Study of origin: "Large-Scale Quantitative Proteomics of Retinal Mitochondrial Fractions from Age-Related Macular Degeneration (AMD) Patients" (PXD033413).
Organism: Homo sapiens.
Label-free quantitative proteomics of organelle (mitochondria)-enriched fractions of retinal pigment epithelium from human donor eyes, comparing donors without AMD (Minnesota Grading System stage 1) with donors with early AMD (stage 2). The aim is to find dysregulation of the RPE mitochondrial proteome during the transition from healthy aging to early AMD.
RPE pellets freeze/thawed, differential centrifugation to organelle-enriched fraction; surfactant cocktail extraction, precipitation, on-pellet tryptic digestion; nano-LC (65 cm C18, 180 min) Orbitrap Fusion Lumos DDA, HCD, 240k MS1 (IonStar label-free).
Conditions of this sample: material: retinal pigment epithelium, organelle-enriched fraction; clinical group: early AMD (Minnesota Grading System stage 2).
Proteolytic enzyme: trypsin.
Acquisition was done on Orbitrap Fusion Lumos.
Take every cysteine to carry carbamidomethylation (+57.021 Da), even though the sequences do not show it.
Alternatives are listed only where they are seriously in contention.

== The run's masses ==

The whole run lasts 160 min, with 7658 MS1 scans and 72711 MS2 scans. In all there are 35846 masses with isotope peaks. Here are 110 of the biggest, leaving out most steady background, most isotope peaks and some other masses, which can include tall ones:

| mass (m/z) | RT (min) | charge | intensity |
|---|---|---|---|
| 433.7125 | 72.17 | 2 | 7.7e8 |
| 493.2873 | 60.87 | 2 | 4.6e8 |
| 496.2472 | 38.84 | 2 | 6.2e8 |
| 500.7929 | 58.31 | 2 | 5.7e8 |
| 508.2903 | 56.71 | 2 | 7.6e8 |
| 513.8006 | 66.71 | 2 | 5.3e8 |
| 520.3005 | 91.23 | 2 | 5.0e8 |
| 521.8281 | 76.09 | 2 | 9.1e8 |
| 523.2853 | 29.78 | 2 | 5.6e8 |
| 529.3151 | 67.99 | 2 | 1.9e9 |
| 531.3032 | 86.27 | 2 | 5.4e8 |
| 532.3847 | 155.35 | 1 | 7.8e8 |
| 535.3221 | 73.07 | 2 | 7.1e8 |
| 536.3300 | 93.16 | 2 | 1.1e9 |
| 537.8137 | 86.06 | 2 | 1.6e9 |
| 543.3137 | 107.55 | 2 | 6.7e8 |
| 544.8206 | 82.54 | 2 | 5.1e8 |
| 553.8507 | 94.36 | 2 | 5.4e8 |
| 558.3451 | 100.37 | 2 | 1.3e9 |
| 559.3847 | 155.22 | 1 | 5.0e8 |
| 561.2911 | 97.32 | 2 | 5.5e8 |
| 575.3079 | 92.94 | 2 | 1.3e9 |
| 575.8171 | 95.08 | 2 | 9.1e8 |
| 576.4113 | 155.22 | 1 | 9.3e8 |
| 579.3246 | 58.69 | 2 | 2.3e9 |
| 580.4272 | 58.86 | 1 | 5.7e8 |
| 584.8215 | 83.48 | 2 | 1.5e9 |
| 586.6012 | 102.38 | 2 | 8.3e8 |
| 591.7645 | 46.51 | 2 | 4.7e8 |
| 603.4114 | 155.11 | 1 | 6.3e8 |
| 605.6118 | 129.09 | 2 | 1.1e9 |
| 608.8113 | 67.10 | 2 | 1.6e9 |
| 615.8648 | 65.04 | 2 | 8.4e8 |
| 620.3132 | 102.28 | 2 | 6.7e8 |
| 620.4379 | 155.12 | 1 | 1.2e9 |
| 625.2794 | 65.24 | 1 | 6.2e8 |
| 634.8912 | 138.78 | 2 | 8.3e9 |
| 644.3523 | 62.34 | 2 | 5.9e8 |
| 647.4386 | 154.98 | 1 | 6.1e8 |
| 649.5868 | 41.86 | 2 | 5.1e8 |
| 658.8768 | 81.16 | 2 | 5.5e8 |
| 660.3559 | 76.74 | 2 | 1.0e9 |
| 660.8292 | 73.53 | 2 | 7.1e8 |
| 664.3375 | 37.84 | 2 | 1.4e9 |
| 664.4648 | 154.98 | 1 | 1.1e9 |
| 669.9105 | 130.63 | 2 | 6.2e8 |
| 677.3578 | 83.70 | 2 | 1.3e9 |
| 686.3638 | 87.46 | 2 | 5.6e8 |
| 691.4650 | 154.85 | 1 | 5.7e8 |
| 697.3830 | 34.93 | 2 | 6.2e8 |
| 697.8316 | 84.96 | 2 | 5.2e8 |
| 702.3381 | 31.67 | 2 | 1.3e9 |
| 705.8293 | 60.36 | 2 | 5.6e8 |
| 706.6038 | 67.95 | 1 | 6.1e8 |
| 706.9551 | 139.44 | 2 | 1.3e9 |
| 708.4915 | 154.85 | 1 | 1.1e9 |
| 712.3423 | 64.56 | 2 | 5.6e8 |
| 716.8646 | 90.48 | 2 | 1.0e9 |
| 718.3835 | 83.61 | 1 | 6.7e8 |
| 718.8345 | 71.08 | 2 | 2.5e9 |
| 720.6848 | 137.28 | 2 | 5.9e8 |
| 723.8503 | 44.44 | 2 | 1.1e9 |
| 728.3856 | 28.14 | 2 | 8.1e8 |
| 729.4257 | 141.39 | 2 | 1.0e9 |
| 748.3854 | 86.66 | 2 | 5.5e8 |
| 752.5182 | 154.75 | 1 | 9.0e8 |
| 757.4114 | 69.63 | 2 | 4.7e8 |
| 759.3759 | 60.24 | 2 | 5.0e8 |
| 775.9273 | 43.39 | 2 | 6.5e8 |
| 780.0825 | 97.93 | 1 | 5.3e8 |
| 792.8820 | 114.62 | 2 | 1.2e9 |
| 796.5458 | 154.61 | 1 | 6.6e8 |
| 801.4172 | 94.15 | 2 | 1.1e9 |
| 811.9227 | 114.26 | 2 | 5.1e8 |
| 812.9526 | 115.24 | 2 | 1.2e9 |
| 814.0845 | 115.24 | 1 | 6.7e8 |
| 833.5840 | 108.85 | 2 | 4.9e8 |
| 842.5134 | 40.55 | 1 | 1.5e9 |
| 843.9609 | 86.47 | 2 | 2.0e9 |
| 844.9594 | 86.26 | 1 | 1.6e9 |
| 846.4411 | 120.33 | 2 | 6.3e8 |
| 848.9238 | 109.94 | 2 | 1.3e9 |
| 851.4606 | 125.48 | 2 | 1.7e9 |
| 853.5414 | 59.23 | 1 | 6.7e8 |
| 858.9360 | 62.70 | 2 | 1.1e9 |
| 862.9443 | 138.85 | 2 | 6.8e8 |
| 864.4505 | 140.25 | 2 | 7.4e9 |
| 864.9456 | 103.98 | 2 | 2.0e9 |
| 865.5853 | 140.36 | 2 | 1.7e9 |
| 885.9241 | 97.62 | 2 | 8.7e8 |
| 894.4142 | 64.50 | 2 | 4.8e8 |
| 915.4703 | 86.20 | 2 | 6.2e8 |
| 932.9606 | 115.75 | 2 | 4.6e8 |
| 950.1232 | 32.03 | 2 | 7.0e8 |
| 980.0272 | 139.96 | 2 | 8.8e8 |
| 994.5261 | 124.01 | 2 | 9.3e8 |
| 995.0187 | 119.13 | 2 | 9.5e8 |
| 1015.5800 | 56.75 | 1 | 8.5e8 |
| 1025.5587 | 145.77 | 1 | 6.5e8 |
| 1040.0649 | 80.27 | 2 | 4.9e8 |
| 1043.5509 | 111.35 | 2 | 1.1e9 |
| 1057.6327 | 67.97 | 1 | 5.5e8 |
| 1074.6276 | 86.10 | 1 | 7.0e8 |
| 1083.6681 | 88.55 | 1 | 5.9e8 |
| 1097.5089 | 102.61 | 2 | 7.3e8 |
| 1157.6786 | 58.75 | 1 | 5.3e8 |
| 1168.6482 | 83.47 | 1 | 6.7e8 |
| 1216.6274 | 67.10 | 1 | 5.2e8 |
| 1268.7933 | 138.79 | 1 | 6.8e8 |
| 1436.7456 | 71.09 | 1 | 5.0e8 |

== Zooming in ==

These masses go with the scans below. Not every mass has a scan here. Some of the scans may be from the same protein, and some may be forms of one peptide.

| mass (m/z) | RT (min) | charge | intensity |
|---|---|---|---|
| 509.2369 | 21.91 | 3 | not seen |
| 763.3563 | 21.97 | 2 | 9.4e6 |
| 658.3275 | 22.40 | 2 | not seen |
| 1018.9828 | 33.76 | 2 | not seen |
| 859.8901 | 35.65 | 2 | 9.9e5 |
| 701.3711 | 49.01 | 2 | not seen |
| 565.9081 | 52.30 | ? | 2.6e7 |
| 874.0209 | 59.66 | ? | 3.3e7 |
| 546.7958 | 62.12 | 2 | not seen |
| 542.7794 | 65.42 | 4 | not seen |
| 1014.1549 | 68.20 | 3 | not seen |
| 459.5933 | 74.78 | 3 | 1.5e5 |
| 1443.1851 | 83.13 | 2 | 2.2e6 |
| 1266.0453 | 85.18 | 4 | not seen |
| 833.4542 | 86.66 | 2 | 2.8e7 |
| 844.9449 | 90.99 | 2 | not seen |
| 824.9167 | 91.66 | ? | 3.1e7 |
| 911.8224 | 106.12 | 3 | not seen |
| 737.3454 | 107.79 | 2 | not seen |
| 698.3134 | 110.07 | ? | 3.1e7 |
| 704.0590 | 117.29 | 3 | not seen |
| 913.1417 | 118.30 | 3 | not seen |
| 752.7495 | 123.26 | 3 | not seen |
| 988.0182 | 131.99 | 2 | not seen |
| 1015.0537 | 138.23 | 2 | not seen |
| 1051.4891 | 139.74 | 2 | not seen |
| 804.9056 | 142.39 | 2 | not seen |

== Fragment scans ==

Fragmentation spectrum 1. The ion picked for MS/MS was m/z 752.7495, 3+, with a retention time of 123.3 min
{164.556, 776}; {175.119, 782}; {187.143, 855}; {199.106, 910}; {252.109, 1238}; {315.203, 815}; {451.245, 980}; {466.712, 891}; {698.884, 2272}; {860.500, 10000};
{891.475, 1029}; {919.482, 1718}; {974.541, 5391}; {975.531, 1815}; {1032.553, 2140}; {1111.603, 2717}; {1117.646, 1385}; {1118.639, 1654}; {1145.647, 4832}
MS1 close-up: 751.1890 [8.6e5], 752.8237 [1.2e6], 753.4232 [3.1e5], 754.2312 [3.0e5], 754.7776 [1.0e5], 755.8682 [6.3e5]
ID: ARWGLAYTLLHNPTLQVFR (prob. 90%)
Peak annotations:
175.119,y1
860.500,y7
974.541,y8
1111.603,y9
919.482,b8
1032.553,b9
1145.647,b10
698.884,b12 2+
1117.646,a10
199.106,int PT
252.109,int HN

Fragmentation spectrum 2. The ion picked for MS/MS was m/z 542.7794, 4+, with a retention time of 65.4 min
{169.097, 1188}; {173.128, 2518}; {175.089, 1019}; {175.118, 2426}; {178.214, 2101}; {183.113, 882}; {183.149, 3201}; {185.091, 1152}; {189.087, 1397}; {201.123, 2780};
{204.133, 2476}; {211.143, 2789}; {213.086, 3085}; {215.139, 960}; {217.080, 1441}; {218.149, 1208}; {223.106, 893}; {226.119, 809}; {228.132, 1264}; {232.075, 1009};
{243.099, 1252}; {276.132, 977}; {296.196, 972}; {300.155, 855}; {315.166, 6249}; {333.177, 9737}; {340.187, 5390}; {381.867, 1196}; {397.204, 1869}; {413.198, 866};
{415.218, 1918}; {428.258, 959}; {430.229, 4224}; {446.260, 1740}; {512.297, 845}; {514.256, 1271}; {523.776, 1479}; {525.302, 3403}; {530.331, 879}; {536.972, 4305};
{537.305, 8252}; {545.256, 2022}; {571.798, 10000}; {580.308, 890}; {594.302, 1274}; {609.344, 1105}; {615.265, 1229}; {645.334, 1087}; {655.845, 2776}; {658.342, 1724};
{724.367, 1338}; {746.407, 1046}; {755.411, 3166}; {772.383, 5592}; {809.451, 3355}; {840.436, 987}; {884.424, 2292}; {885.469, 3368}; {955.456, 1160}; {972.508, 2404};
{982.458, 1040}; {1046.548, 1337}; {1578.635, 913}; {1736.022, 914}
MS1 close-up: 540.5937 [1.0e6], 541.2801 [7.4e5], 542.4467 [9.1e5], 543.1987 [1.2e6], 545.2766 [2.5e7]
ID: SELTLTPDPAPPMAHSPLHR at M+1 (prob. 90%)
Peak annotations:
175.118,y1
609.344,y5
746.407,y6
571.798,y10 2+
655.845,y12 2+
217.080,b2
645.334,b6
514.256,y9-H2O 2+
413.198,b4-H2O
189.087,a2

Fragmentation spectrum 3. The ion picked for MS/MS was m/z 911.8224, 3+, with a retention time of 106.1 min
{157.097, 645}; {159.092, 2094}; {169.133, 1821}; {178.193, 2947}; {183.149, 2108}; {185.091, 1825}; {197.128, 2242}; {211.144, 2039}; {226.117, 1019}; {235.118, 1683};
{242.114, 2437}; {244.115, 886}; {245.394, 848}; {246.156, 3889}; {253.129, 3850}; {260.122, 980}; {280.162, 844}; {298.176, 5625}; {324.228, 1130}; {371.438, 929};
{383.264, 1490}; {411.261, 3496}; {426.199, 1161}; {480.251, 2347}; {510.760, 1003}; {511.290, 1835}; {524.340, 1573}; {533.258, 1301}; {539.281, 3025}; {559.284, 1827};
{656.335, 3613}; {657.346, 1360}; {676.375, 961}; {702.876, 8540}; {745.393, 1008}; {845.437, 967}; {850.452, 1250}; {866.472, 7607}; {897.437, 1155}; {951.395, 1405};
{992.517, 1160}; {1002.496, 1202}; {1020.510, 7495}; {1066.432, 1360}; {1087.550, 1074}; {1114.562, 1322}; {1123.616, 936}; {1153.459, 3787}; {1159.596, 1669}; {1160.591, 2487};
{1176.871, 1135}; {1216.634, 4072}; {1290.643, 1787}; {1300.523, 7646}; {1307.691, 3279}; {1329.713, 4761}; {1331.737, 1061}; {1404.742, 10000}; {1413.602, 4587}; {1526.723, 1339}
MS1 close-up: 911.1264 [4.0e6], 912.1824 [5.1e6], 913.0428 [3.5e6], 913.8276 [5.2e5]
ID: AALHSPVSEGAPVIPPSSGLPLPTPDAR (prob. 90%)
Peak annotations:
246.156,y2
559.284,y5
656.335,y6
866.472,y8
1123.616,y11
1307.691,y13
1404.742,y14
702.876,y14 2+
480.251,b5
676.375,b7
1020.510,b11
510.760,b11 2+
1216.634,b13
1329.713,b14
745.393,b8-H2O
1002.496,b11-H2O
992.517,a11
169.133,int PV-CO
183.149,int IP-CO
197.128,int PV
211.144,int IP
226.117,int GAP
324.228,int LPL
426.199,int PPSSG
539.281,int PPSSGL
Likely interfering peptide: SPLIIFSDCDMNNAVK (2+), giving b2 185.091, b3 298.176, b4 411.261, b5 524.340, y8 951.395, y9 1066.432, y10 1153.459, y11 1300.523

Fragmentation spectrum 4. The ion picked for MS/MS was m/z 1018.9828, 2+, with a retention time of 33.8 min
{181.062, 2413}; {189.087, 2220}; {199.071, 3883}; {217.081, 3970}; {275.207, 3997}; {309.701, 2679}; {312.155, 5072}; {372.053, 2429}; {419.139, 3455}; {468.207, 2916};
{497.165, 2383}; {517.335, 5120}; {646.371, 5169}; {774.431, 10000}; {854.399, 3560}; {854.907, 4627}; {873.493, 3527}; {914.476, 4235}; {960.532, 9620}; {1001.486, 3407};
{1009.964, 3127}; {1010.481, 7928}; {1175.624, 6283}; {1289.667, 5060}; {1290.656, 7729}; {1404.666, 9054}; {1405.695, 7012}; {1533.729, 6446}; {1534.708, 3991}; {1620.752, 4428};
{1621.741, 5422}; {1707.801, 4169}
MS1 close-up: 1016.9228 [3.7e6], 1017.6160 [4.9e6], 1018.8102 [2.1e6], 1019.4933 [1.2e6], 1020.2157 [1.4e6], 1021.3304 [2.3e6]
ID: ESLSSEDNSQSVQEELKK (prob. 99%)
Peak annotations:
275.207,y2
517.335,y4
646.371,y5
774.431,y6
873.493,y7
960.532,y8
1175.624,y10
1289.667,y11
1533.729,y13
1620.752,y14
1707.801,y15
854.399,y15 2+
217.081,b2
199.071,b2-H2O
312.155,b3-H2O
189.087,a2
1009.964,precursor-H2O 2+
1010.481,precursor-NH3 2+
419.139,int SSED
854.907,y15 2+ 13C
1621.741,y14 13C

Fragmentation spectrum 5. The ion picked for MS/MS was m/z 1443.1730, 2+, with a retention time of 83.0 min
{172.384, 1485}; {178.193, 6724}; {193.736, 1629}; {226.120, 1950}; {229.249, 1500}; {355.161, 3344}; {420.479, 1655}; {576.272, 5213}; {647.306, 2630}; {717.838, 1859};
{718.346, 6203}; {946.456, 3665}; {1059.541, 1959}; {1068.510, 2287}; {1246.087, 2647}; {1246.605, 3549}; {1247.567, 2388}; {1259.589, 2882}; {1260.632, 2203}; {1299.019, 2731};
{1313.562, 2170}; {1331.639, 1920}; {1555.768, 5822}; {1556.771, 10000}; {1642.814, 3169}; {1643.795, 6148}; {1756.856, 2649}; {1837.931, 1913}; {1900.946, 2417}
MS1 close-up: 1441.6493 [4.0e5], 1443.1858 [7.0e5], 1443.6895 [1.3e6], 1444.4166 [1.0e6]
ID: VSGEPQQSGDGSLSPQ(deam)AEAIEVAAGESAGR (prob. 25%)
Peak annotations:
576.272,y6
647.306,y7
718.346,y8
946.456,y10
1059.541,y11
1556.771,y16
1643.795,y17
1756.856,y18
1900.946,y20
226.120,b3-H2O
355.161,b4-H2O

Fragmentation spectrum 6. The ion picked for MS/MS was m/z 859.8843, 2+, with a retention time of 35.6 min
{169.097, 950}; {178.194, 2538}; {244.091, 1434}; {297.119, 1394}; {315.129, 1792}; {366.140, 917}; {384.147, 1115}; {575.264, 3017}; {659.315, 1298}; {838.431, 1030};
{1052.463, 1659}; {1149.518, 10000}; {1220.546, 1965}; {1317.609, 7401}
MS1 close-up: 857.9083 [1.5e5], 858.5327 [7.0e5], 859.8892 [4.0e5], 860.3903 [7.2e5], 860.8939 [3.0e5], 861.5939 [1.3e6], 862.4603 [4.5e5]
ID: ENASPAPGTTAEEAMSR (prob. 90%)
Peak annotations:
1052.463,y10
1149.518,y11
575.264,y11 2+
1220.546,y12
1317.609,y13
659.315,y13 2+
244.091,b2
315.129,b3
297.119,b3-H2O
384.147,b4-H2O
169.097,int PA

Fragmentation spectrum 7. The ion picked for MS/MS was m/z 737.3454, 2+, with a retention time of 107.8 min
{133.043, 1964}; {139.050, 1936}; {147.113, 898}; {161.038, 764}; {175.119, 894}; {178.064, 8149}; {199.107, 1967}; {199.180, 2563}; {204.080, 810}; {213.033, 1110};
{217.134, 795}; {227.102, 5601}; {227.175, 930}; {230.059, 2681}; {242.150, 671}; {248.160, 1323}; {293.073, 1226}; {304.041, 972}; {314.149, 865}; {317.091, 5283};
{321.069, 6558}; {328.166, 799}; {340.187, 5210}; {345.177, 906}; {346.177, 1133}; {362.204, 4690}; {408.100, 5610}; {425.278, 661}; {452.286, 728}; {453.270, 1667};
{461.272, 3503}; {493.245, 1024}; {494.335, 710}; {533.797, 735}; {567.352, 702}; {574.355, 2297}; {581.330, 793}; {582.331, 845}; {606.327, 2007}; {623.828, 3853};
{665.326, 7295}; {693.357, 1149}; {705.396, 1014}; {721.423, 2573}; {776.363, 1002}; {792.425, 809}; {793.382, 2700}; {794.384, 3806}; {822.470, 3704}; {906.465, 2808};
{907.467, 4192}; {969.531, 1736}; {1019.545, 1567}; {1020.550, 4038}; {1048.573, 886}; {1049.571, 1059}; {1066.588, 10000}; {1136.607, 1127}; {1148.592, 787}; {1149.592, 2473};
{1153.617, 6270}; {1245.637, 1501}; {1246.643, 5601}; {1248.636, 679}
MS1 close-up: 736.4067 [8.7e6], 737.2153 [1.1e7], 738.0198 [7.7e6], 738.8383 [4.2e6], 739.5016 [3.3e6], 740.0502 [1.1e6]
ID: CCSPFTFLVNTK (prob. 99%)
Peak annotations:
147.113,y1
248.160,y2
362.204,y3
461.272,y4
574.355,y5
721.423,y6
822.470,y7
969.531,y8
1066.588,y9
533.797,y9 2+
1153.617,y10
321.069,b2
408.100,b3
345.177,y3-NH3
1048.573,y9-H2O
1049.571,y9-NH3
1136.607,y10-NH3
133.043,a1
293.073,a2
328.166,int PFT-H2O
346.177,int PFT
493.245,int PFTF
606.327,int PFTFL
705.396,int PFTFLV
Likely interfering peptide: LLPELLQPYTER (2+), giving y1 175.119, b2 227.175, b4 453.270, y5 665.326, y6 793.382, y7 906.465, y8 1019.545, y9 1148.592

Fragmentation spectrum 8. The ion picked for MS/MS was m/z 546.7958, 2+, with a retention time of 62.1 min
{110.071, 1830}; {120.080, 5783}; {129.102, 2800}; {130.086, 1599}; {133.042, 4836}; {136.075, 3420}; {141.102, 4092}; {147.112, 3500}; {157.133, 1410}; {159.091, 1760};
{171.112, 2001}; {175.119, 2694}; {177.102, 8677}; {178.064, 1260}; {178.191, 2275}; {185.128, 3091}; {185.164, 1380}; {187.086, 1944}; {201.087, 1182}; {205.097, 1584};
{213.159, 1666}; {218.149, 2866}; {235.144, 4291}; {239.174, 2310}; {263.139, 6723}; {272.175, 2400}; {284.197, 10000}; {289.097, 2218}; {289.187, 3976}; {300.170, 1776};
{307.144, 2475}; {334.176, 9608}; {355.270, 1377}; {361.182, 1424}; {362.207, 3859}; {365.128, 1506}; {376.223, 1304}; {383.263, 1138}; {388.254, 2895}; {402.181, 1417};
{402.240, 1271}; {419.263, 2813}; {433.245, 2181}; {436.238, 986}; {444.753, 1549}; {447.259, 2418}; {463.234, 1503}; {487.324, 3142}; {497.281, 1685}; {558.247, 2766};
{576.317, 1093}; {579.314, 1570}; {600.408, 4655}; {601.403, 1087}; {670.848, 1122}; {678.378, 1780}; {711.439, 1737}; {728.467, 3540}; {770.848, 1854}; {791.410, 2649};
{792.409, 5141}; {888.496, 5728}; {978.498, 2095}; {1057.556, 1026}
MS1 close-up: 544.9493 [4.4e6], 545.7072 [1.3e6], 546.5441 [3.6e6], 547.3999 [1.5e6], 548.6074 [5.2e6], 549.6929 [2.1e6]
ID: GFCQLVVAAK (prob. 99%)
Peak annotations:
147.112,y1
218.149,y2
289.187,y3
388.254,y4
487.324,y5
600.408,y6
728.467,y7
888.496,y8
444.753,y8 2+
205.097,b2
365.128,b3
129.102,y1-H2O
130.086,y1-NH3
711.439,y7-NH3
436.238,y8-NH3 2+
187.086,b2-H2O
177.102,a2
383.263,int LVVA
402.181,int CQL
120.080,imm. F
133.042,imm. C(cam)

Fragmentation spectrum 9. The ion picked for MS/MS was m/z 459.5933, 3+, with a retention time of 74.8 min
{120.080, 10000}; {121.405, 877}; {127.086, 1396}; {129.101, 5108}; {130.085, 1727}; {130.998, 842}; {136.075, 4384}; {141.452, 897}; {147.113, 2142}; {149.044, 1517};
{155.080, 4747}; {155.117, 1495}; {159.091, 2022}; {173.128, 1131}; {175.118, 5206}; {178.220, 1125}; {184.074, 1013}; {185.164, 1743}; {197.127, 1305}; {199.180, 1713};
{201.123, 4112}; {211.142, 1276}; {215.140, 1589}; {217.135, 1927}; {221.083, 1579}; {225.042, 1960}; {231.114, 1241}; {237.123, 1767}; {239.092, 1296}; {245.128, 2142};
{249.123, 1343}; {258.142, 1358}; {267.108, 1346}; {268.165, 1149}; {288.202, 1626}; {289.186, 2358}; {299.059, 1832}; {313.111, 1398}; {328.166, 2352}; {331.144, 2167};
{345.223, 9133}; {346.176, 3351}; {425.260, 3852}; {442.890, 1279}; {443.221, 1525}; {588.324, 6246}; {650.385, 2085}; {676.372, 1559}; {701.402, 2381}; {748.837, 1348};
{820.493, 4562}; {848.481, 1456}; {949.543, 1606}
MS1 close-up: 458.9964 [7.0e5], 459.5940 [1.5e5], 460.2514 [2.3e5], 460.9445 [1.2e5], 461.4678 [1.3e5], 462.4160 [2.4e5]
ID: KDLATFLYHLR (prob. 99%)
Peak annotations:
175.118,y1
288.202,y2
425.260,y3
588.324,y4
701.402,y5
848.481,y6
949.543,y7
676.372,b6
120.080,imm. F
136.075,imm. Y

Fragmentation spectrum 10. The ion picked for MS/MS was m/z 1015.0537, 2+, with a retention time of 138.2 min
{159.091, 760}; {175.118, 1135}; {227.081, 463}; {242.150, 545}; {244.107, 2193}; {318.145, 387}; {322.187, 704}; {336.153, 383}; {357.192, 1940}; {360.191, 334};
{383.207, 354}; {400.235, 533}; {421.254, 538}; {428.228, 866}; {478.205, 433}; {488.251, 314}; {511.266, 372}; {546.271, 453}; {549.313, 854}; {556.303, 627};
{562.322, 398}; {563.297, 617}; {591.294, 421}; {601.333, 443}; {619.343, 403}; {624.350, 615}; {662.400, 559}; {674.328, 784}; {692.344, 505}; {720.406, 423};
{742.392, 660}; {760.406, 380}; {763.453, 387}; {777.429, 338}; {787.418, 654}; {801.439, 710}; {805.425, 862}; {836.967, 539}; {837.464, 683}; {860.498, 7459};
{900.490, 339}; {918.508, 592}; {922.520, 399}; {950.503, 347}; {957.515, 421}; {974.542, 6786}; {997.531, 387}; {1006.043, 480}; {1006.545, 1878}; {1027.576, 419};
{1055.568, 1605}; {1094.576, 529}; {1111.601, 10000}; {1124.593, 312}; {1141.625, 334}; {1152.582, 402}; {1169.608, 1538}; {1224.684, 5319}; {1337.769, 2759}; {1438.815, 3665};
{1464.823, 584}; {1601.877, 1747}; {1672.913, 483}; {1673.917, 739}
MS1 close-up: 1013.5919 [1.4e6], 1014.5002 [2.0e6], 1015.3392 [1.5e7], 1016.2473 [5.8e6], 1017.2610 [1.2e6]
Relative to scan 1, the neutral mass is about 227.13 Da lighter. The peaks in common include scan 1's y1, y7, y8 and y9. Shifted by that mass: scan 1's b8 to 692.344 (b6 here), b9 to 805.425 (b7 here), b10 to 918.508 (b8 here).
ID: WGLAYTLLHNPTLQVFR (prob. 99%)
Peak annotations:
175.118,y1
322.187,y2
421.254,y3
549.313,y4
662.400,y5
763.453,y6
860.498,y7
974.542,y8
1111.601,y9
556.303,y9 2+
1224.684,y10
1337.769,y11
1438.815,y12
1601.877,y13
801.439,y13 2+
1672.913,y14
836.967,y14 2+
244.107,b2
357.192,b3
428.228,b4
591.294,b5
692.344,b6
805.425,b7
918.508,b8
1055.568,b9
1169.608,b10
957.515,y8-NH3
1094.576,y9-NH3
674.328,b6-H2O
787.418,b7-H2O
900.490,b8-H2O
1152.582,b10-NH3
400.235,a4
563.297,a5
777.429,a7
1027.576,a9
1006.043,precursor-H2O 2+
1006.545,precursor-NH3 2+
242.150,int LQ
318.145,int AYT-H2O
336.153,int AYT
159.091,imm. W
837.464,y14 2+ 13C
1673.917,y14 13C

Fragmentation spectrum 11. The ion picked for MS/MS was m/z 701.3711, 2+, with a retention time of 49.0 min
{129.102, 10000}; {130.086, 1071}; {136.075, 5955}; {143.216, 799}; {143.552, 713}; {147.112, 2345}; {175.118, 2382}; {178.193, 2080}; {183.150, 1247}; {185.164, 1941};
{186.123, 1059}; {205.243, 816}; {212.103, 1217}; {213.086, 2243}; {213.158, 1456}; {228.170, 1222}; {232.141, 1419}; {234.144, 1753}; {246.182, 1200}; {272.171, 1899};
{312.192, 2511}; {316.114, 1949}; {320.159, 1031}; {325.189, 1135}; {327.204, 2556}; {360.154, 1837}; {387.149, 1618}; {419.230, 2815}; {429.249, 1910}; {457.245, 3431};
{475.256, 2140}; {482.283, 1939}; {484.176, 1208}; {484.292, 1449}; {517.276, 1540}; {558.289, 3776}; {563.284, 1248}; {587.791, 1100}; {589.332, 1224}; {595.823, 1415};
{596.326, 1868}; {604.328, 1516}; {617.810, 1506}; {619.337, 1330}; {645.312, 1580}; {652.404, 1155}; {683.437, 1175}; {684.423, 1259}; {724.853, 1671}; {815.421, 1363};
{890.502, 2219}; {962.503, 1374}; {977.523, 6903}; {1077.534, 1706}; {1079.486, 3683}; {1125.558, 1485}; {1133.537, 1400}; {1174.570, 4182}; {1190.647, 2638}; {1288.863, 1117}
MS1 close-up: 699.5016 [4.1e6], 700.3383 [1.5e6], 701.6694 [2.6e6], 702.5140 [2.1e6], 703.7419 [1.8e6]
ID: KVPDFLGSPGAEGK (prob. 99%)
Peak annotations:
147.112,y1
558.289,y6
645.312,y7
815.421,y9
962.503,y10
1077.534,y11
1174.570,y12
587.791,y12 2+
228.170,b2
129.102,y1-H2O
130.086,y1-NH3
186.123,y2-H2O
Likely interfering peptide: IVNVSSLAHHLGR (2+), giving y1 175.118, b2 213.158, y2 232.141, b3 327.204, y4 482.283, y5 619.337, y9 977.523

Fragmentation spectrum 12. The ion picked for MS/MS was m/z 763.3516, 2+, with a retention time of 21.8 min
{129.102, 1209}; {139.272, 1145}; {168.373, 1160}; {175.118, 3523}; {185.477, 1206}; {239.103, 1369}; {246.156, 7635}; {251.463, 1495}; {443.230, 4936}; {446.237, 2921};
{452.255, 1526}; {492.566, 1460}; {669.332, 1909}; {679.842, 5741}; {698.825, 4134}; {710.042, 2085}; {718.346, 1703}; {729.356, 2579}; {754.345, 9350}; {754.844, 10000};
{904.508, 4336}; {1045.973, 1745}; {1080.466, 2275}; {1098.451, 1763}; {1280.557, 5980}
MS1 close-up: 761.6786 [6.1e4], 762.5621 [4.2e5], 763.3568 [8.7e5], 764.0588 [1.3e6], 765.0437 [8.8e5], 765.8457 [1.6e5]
ID: EAGGGGPDRGPEAEAR (prob. 90%)
Peak annotations:
175.118,y1
246.156,y2
446.237,y4
729.356,y7
443.230,y8 2+
698.825,y15 2+
1080.466,b12
1280.557,b14
754.345,precursor-H2O 2+
754.844,precursor-NH3 2+

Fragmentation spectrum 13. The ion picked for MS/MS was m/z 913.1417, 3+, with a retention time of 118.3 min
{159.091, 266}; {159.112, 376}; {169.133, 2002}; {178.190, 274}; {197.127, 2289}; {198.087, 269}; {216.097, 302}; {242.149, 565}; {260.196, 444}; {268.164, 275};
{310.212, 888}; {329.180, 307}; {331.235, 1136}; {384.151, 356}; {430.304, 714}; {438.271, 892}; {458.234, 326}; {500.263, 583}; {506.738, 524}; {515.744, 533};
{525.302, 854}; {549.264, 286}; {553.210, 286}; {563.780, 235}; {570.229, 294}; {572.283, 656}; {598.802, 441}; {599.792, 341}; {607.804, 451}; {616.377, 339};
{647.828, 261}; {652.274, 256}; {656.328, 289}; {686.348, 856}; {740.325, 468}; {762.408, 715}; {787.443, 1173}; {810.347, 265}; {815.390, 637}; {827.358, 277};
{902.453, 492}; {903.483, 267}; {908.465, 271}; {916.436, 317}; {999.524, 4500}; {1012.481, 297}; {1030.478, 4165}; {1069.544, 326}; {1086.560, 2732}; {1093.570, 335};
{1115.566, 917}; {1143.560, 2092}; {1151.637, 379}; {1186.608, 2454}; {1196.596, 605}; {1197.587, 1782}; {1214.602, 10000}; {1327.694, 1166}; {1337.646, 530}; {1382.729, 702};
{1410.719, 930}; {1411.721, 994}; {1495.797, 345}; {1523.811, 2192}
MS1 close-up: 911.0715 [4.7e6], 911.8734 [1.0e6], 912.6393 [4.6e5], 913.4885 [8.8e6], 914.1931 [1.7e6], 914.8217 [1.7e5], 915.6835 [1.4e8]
ID: SVDRLDETNLAPVLQSPDGNWVALK (prob. 99%)
Peak annotations:
260.196,y2
331.235,y3
430.304,y4
616.377,y5
787.443,y7
999.524,y9
500.263,y9 2+
1086.560,y10
1327.694,y12
458.234,b4
686.348,b6
815.390,b7
916.436,b8
1030.478,b9
515.744,b9 2+
1143.560,b10
572.283,b10 2+
1214.602,b11
607.804,b11 2+
656.328,b12 2+
1410.719,b13
1523.811,b14
762.408,b14 2+
1069.544,y10-NH3
1012.481,b9-H2O
506.738,b9-H2O 2+
563.780,b10-NH3 2+
1196.596,b11-H2O
1197.587,b11-NH3
598.802,b11-H2O 2+
647.828,b12-NH3 2+
159.112,a2
1115.566,a10
1186.608,a11
1382.729,a13
169.133,int PV-CO
197.127,int PV
198.087,int TN-H2O
216.097,int TN
242.149,int LQ
268.164,int APV
310.212,int PVL
329.180,int TNL
384.151,int PDGN
438.271,int PVLQ
525.302,int PVLQS
570.229,int PDGNW
159.091,imm. W
1411.721,b13 13C

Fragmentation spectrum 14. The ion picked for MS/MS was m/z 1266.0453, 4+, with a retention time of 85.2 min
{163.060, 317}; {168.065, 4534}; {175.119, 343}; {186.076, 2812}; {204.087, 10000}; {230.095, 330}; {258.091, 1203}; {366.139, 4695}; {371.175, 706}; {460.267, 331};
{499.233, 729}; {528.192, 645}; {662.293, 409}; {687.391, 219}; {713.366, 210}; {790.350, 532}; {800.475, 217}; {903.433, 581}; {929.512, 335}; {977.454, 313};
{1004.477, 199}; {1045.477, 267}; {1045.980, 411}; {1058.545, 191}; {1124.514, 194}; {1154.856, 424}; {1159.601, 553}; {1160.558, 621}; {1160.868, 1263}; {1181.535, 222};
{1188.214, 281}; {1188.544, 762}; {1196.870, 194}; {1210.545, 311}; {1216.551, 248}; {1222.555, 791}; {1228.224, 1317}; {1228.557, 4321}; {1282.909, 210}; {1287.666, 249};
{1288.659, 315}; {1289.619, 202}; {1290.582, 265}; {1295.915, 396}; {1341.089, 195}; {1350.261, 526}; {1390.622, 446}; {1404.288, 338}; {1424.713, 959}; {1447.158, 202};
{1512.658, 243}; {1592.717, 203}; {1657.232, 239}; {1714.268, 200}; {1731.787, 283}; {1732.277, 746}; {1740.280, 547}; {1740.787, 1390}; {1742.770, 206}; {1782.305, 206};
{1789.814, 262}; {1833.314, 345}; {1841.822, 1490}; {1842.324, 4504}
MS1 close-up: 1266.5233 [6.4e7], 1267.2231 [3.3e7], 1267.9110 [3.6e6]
ID: unknown

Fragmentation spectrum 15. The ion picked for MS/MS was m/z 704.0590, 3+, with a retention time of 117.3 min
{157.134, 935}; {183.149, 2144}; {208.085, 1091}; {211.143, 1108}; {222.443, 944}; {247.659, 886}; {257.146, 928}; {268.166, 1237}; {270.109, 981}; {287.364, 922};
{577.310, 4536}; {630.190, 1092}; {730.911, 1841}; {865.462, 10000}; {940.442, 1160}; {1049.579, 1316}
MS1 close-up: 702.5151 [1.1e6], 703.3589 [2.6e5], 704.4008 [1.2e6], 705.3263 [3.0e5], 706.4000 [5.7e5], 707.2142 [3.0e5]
ID: GLPLPGDGEITPDLLPRPPR (prob. 60%)
Peak annotations:
730.911,y13 2+
865.462,y16 2+
268.166,b3
183.149,int LP-CO
211.143,int LP
270.109,int PGD

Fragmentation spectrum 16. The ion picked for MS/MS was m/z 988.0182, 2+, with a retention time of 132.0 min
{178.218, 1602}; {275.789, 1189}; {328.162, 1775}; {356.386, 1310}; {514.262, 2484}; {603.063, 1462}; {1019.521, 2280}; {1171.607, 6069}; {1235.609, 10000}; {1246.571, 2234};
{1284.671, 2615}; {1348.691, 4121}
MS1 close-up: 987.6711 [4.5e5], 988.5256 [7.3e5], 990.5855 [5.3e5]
ID: ERQVLLSEPEEAAALYR at M+1 (prob. 60%)
Peak annotations:
1019.521,y9
1235.609,y11
1348.691,y12

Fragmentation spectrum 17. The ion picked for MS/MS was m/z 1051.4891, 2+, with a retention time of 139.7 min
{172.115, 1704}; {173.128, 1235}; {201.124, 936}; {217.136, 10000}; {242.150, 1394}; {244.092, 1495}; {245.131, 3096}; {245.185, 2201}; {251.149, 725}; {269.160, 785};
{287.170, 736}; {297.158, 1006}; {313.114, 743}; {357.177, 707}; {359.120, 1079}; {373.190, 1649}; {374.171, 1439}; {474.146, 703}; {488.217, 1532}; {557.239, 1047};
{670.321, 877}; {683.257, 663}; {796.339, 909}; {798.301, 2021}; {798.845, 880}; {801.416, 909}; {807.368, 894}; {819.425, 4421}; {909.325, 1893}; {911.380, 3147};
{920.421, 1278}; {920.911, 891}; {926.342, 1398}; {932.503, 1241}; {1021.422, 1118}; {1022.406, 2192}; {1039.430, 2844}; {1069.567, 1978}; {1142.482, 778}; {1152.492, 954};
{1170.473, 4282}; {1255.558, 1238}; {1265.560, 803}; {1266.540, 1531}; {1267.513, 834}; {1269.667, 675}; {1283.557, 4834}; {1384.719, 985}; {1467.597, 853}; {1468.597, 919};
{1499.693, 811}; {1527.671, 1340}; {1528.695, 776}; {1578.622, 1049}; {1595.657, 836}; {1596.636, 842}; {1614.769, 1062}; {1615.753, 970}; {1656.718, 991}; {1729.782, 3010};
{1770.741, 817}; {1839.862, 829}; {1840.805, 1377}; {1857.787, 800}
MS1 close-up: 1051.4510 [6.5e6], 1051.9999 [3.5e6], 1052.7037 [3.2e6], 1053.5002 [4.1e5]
ID: MLQDDDDTVHLPFEGGSLL (prob. 99%)
Peak annotations:
245.185,y2
819.425,y8
932.503,y9
1069.567,y10
1269.667,y12
1384.719,y13
1614.769,y15
1729.782,y16
245.131,b2
373.190,b3
488.217,b4
1170.473,b10
1283.557,b11
1527.671,b13
1656.718,b14
1770.741,b16
1857.787,b17
801.416,y8-H2O
1839.862,y17-H2O
920.421,y17-H2O 2+
920.911,y17-NH3 2+
1265.560,b11-H2O
1266.540,b11-NH3
217.136,a2
1142.482,a10
1255.558,a11
173.128,int TV-CO
201.124,int TV
242.150,int LQ
244.092,int QD
251.149,int HL
357.177,int LQD
359.120,int QDD
374.171,int PFE
474.146,int QDDD

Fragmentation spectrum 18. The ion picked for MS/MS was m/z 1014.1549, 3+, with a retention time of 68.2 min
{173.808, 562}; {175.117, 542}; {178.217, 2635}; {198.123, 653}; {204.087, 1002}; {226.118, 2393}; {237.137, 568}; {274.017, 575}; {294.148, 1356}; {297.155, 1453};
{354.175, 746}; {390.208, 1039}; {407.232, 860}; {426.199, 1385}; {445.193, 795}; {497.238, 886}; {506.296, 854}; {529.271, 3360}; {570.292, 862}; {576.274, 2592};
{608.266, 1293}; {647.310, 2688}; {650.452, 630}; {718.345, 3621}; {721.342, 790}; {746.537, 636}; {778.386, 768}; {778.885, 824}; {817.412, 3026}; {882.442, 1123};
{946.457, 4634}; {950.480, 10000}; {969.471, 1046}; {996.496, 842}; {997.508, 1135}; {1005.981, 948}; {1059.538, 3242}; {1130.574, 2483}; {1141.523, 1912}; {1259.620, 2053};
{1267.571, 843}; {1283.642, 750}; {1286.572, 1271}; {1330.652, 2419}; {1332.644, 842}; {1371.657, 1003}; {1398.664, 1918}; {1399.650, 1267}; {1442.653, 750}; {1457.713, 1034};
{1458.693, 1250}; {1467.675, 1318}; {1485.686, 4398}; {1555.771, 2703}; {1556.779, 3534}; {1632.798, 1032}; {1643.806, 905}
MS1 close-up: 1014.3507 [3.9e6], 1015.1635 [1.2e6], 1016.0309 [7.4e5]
ID: RVSGEPQQSGDGSLSPQAEAIEVAAGESAGR (prob. 99%)
Peak annotations:
175.117,y1
390.208,y4
576.274,y6
647.310,y7
718.345,y8
817.412,y9
946.457,y10
1059.538,y11
1130.574,y12
1259.620,y13
1330.652,y14
1555.771,y16
778.386,y16 2+
950.480,y20 2+
529.271,b5
882.442,b8
969.471,b9
1141.523,b11
1398.664,b14
1485.686,b15
721.342,y15-NH3 2+
1267.571,b13-H2O
1467.675,b15-H2O
198.123,int PQ-CO
226.118,int PQ
297.155,int PQA
354.175,int PQQ
426.199,int PQAE
778.885,y16 2+ 13C
1556.779,y16 13C

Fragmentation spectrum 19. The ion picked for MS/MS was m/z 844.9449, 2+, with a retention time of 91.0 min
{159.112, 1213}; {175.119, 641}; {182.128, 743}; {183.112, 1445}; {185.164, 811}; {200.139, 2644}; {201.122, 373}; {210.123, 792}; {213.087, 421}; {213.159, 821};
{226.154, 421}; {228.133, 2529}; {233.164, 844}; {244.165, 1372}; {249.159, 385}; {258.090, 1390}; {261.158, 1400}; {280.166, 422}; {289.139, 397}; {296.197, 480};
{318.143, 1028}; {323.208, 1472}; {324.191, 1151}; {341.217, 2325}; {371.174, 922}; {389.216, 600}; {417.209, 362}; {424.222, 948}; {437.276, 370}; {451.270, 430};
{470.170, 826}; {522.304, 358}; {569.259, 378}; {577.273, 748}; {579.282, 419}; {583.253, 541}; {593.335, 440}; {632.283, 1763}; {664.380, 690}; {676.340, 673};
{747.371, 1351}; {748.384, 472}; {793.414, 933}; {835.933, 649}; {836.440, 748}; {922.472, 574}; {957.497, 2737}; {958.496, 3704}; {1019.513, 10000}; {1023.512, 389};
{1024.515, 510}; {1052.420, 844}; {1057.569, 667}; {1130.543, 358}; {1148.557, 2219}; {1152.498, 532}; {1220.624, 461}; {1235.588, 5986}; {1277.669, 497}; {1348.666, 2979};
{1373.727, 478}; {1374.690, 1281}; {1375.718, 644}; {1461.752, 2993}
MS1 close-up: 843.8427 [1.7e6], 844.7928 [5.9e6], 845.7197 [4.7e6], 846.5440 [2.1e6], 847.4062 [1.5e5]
ID: QVLLSEPEEAAALYR (prob. 99%)
Peak annotations:
175.119,y1
451.270,y3
522.304,y4
593.335,y5
664.380,y6
793.414,y7
922.472,y8
1019.513,y9
1148.557,y10
1235.588,y11
1348.666,y12
1461.752,y13
228.133,b2
341.217,b3
1130.543,y10-H2O
210.123,b2-H2O
323.208,b3-H2O
324.191,b3-NH3
437.276,b4-NH3
1220.624,b12-H2O
200.139,a2
835.933,precursor-H2O 2+
836.440,precursor-NH3 2+
183.112,int LS-H2O
185.164,int VL-CO
201.122,int LS
213.159,int VL
569.259,int PEEAAA

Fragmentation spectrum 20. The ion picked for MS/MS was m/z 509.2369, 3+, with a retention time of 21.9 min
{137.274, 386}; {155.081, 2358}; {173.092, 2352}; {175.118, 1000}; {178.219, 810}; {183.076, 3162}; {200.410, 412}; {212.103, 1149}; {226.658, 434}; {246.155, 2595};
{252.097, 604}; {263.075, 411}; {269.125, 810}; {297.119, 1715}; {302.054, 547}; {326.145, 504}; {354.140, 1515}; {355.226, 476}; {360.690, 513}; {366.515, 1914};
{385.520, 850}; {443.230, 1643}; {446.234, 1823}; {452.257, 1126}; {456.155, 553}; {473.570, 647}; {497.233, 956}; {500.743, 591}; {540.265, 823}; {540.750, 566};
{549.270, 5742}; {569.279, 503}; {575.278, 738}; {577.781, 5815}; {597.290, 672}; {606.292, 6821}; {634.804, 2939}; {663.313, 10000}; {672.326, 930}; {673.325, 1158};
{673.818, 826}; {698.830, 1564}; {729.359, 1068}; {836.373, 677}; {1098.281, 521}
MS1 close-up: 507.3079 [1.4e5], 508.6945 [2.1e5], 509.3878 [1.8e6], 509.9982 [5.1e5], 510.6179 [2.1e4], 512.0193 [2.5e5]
Same neutral mass as scan 12, at another charge and at about the same time. The peaks in common include scan 12's y1, y2, y4, y7, y8 2+ and y15 2+.
ID: EAGGGGPDRGPEAEAR (prob. 99%)
Peak annotations:
175.118,y1
246.155,y2
446.234,y4
575.278,y5
672.326,y6
729.359,y7
443.230,y8 2+
500.743,y9 2+
549.270,y10 2+
577.781,y11 2+
606.292,y12 2+
634.804,y13 2+
663.313,y14 2+
698.830,y15 2+
540.265,y10-H2O 2+
540.750,y10-NH3 2+
597.290,y12-H2O 2+
183.076,b2-H2O
297.119,b4-H2O
354.140,b5-H2O
836.373,b10-H2O
173.092,a2
155.081,int GP
212.103,int GGP
269.125,int GGGP

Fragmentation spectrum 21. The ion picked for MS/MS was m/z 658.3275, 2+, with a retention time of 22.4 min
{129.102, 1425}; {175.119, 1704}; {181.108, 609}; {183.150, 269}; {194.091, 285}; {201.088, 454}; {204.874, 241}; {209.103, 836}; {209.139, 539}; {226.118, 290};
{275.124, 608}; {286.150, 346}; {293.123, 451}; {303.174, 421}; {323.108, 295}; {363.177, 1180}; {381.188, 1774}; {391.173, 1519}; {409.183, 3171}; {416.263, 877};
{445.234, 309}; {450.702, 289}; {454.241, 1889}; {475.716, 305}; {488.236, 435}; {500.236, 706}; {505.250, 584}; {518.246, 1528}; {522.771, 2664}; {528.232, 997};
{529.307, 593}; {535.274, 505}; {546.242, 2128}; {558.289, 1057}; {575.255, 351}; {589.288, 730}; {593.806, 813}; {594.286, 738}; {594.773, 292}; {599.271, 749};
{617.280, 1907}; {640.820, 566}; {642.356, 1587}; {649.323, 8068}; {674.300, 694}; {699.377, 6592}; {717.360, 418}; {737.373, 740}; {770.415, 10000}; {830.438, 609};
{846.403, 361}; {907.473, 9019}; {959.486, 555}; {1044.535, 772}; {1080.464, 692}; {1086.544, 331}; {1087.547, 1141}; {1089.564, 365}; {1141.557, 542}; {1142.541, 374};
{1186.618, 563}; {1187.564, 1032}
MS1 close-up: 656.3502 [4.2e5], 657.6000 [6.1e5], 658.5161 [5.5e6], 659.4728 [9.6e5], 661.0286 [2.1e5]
ID: EAAHHAGPELQR (prob. 99%)
Peak annotations:
175.119,y1
303.174,y2
416.263,y3
642.356,y5
699.377,y6
770.415,y7
907.473,y8
454.241,y8 2+
1044.535,y9
522.771,y9 2+
558.289,y10 2+
1186.618,y11
593.806,y11 2+
201.088,b2
409.183,b4
546.242,b5
617.280,b6
674.300,b7
450.702,b9 2+
286.150,y2-NH3
445.234,y8-H2O 2+
391.173,b4-H2O
528.232,b5-H2O
599.271,b6-H2O
381.188,a4
518.246,a5
589.288,a6
649.323,precursor-H2O 2+
181.108,int AH-CO
209.103,int AH
226.118,int AGP
275.124,int HH
363.177,int HAGP

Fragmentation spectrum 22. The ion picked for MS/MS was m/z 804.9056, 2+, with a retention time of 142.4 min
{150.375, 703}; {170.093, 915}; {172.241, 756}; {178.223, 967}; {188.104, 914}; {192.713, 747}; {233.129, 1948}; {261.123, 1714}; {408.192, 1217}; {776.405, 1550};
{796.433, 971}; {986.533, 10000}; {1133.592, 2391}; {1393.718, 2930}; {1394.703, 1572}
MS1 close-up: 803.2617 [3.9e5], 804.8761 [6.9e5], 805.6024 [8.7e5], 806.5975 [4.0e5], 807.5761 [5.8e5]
ID: QSPYFPLLEDLMR (prob. 90%)
Peak annotations:
776.405,y6
986.533,y8
1133.592,y9
1393.718,y11
188.104,a2
233.129,int PY-CO
261.123,int PY
408.192,int PYF

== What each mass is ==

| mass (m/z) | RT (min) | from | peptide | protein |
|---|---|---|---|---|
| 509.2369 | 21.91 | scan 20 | EAGGGGPDRGPEAEAR | CLIC6 |
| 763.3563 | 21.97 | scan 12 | EAGGGGPDRGPEAEAR | CLIC6 |
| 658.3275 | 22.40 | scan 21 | EAAHHAGPELQR | SLC4A7 |
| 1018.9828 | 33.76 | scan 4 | ESLSSEDNSQSVQEELKK | MYRIP |
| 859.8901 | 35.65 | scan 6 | ENASPAPGTTAEEAMSR | BAG6 |
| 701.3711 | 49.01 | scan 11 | KVPDFLGSPGAEGK | IFT140 |
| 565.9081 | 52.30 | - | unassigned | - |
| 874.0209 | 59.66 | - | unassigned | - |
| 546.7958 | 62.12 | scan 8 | GFCQLVVAAK | SLC12A6 |
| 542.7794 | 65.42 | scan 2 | SELTLTPDPAPPMAHSPLHR at M+1 | SPHK2 |
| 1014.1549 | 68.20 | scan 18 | RVSGEPQQSGDGSLSPQAEAIEVAAGESAGR | CLIC6 |
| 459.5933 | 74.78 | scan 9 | KDLATFLYHLR | SLC12A6 |
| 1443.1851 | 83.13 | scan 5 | VSGEPQQSGDGSLSPQ(deam)AEAIEVAAGESAGR (only a guess) | CLIC6, if the peptide is right |
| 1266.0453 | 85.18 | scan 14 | unassigned | - |
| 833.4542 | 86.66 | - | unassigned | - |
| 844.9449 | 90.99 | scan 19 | QVLLSEPEEAAALYR | APEH |
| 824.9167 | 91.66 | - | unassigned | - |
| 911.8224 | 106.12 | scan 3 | AALHSPVSEGAPVIPPSSGLPLPTPDAR | SPHK2 |
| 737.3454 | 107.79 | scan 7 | CCSPFTFLVNTK | MYRIP |
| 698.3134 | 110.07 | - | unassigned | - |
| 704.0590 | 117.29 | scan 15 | GLPLPGDGEITPDLLPRPPR (uncertain) | SPHK2, if the peptide is right |
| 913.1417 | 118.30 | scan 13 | SVDRLDETNLAPVLQSPDGNWVALK | MYRIP |
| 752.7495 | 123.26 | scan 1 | ARWGLAYTLLHNPTLQVFR | STRA6 |
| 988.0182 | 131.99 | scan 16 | ERQVLLSEPEEAAALYR at M+1 (uncertain) | APEH, if the peptide is right |
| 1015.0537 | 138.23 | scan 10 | WGLAYTLLHNPTLQVFR | STRA6 |
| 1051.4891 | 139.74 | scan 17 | MLQDDDDTVHLPFEGGSLL | SLC4A7 |
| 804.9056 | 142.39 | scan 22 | QSPYFPLLEDLMR | CAMSAP1 |

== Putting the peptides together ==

- Scans 1 and 10: 2 peptides of Receptor for retinol uptake STRA6 (STRA6, Q9BX79). These scans cover residues 637-655 of its 667 residues.
- Scans 2 and 3: 2 peptides of Sphingosine kinase 2 (SPHK2, Q9NRA0). These scans cover residues 399-418 and 480-507 of its 654 residues. Scan 15 may belong here too.
- Scans 4, 7 and 13: 3 peptides of Rab effector MyRIP (MYRIP, Q8NFW9). These scans cover residues 67-78, 335-359 and 618-635 of its 859 residues.
- Scans 8 and 9: 2 peptides of Solute carrier family 12 member 6 (SLC12A6, Q9UHW9). These scans cover residues 825-834 and 958-968 of its 1150 residues.
- Scans 12, 18 and 20: 2 peptides of Chloride intracellular channel protein 6 (CLIC6, Q96NY7). These scans cover residues 59-74 and 291-321 of its 704 residues. Scan 5 may belong here too.
- Scans 17 and 21: 2 peptides of Sodium bicarbonate cotransporter 3 (SLC4A7, Q9Y6M7). These scans cover residues 566-577 and 1160-1178 of its 1214 residues.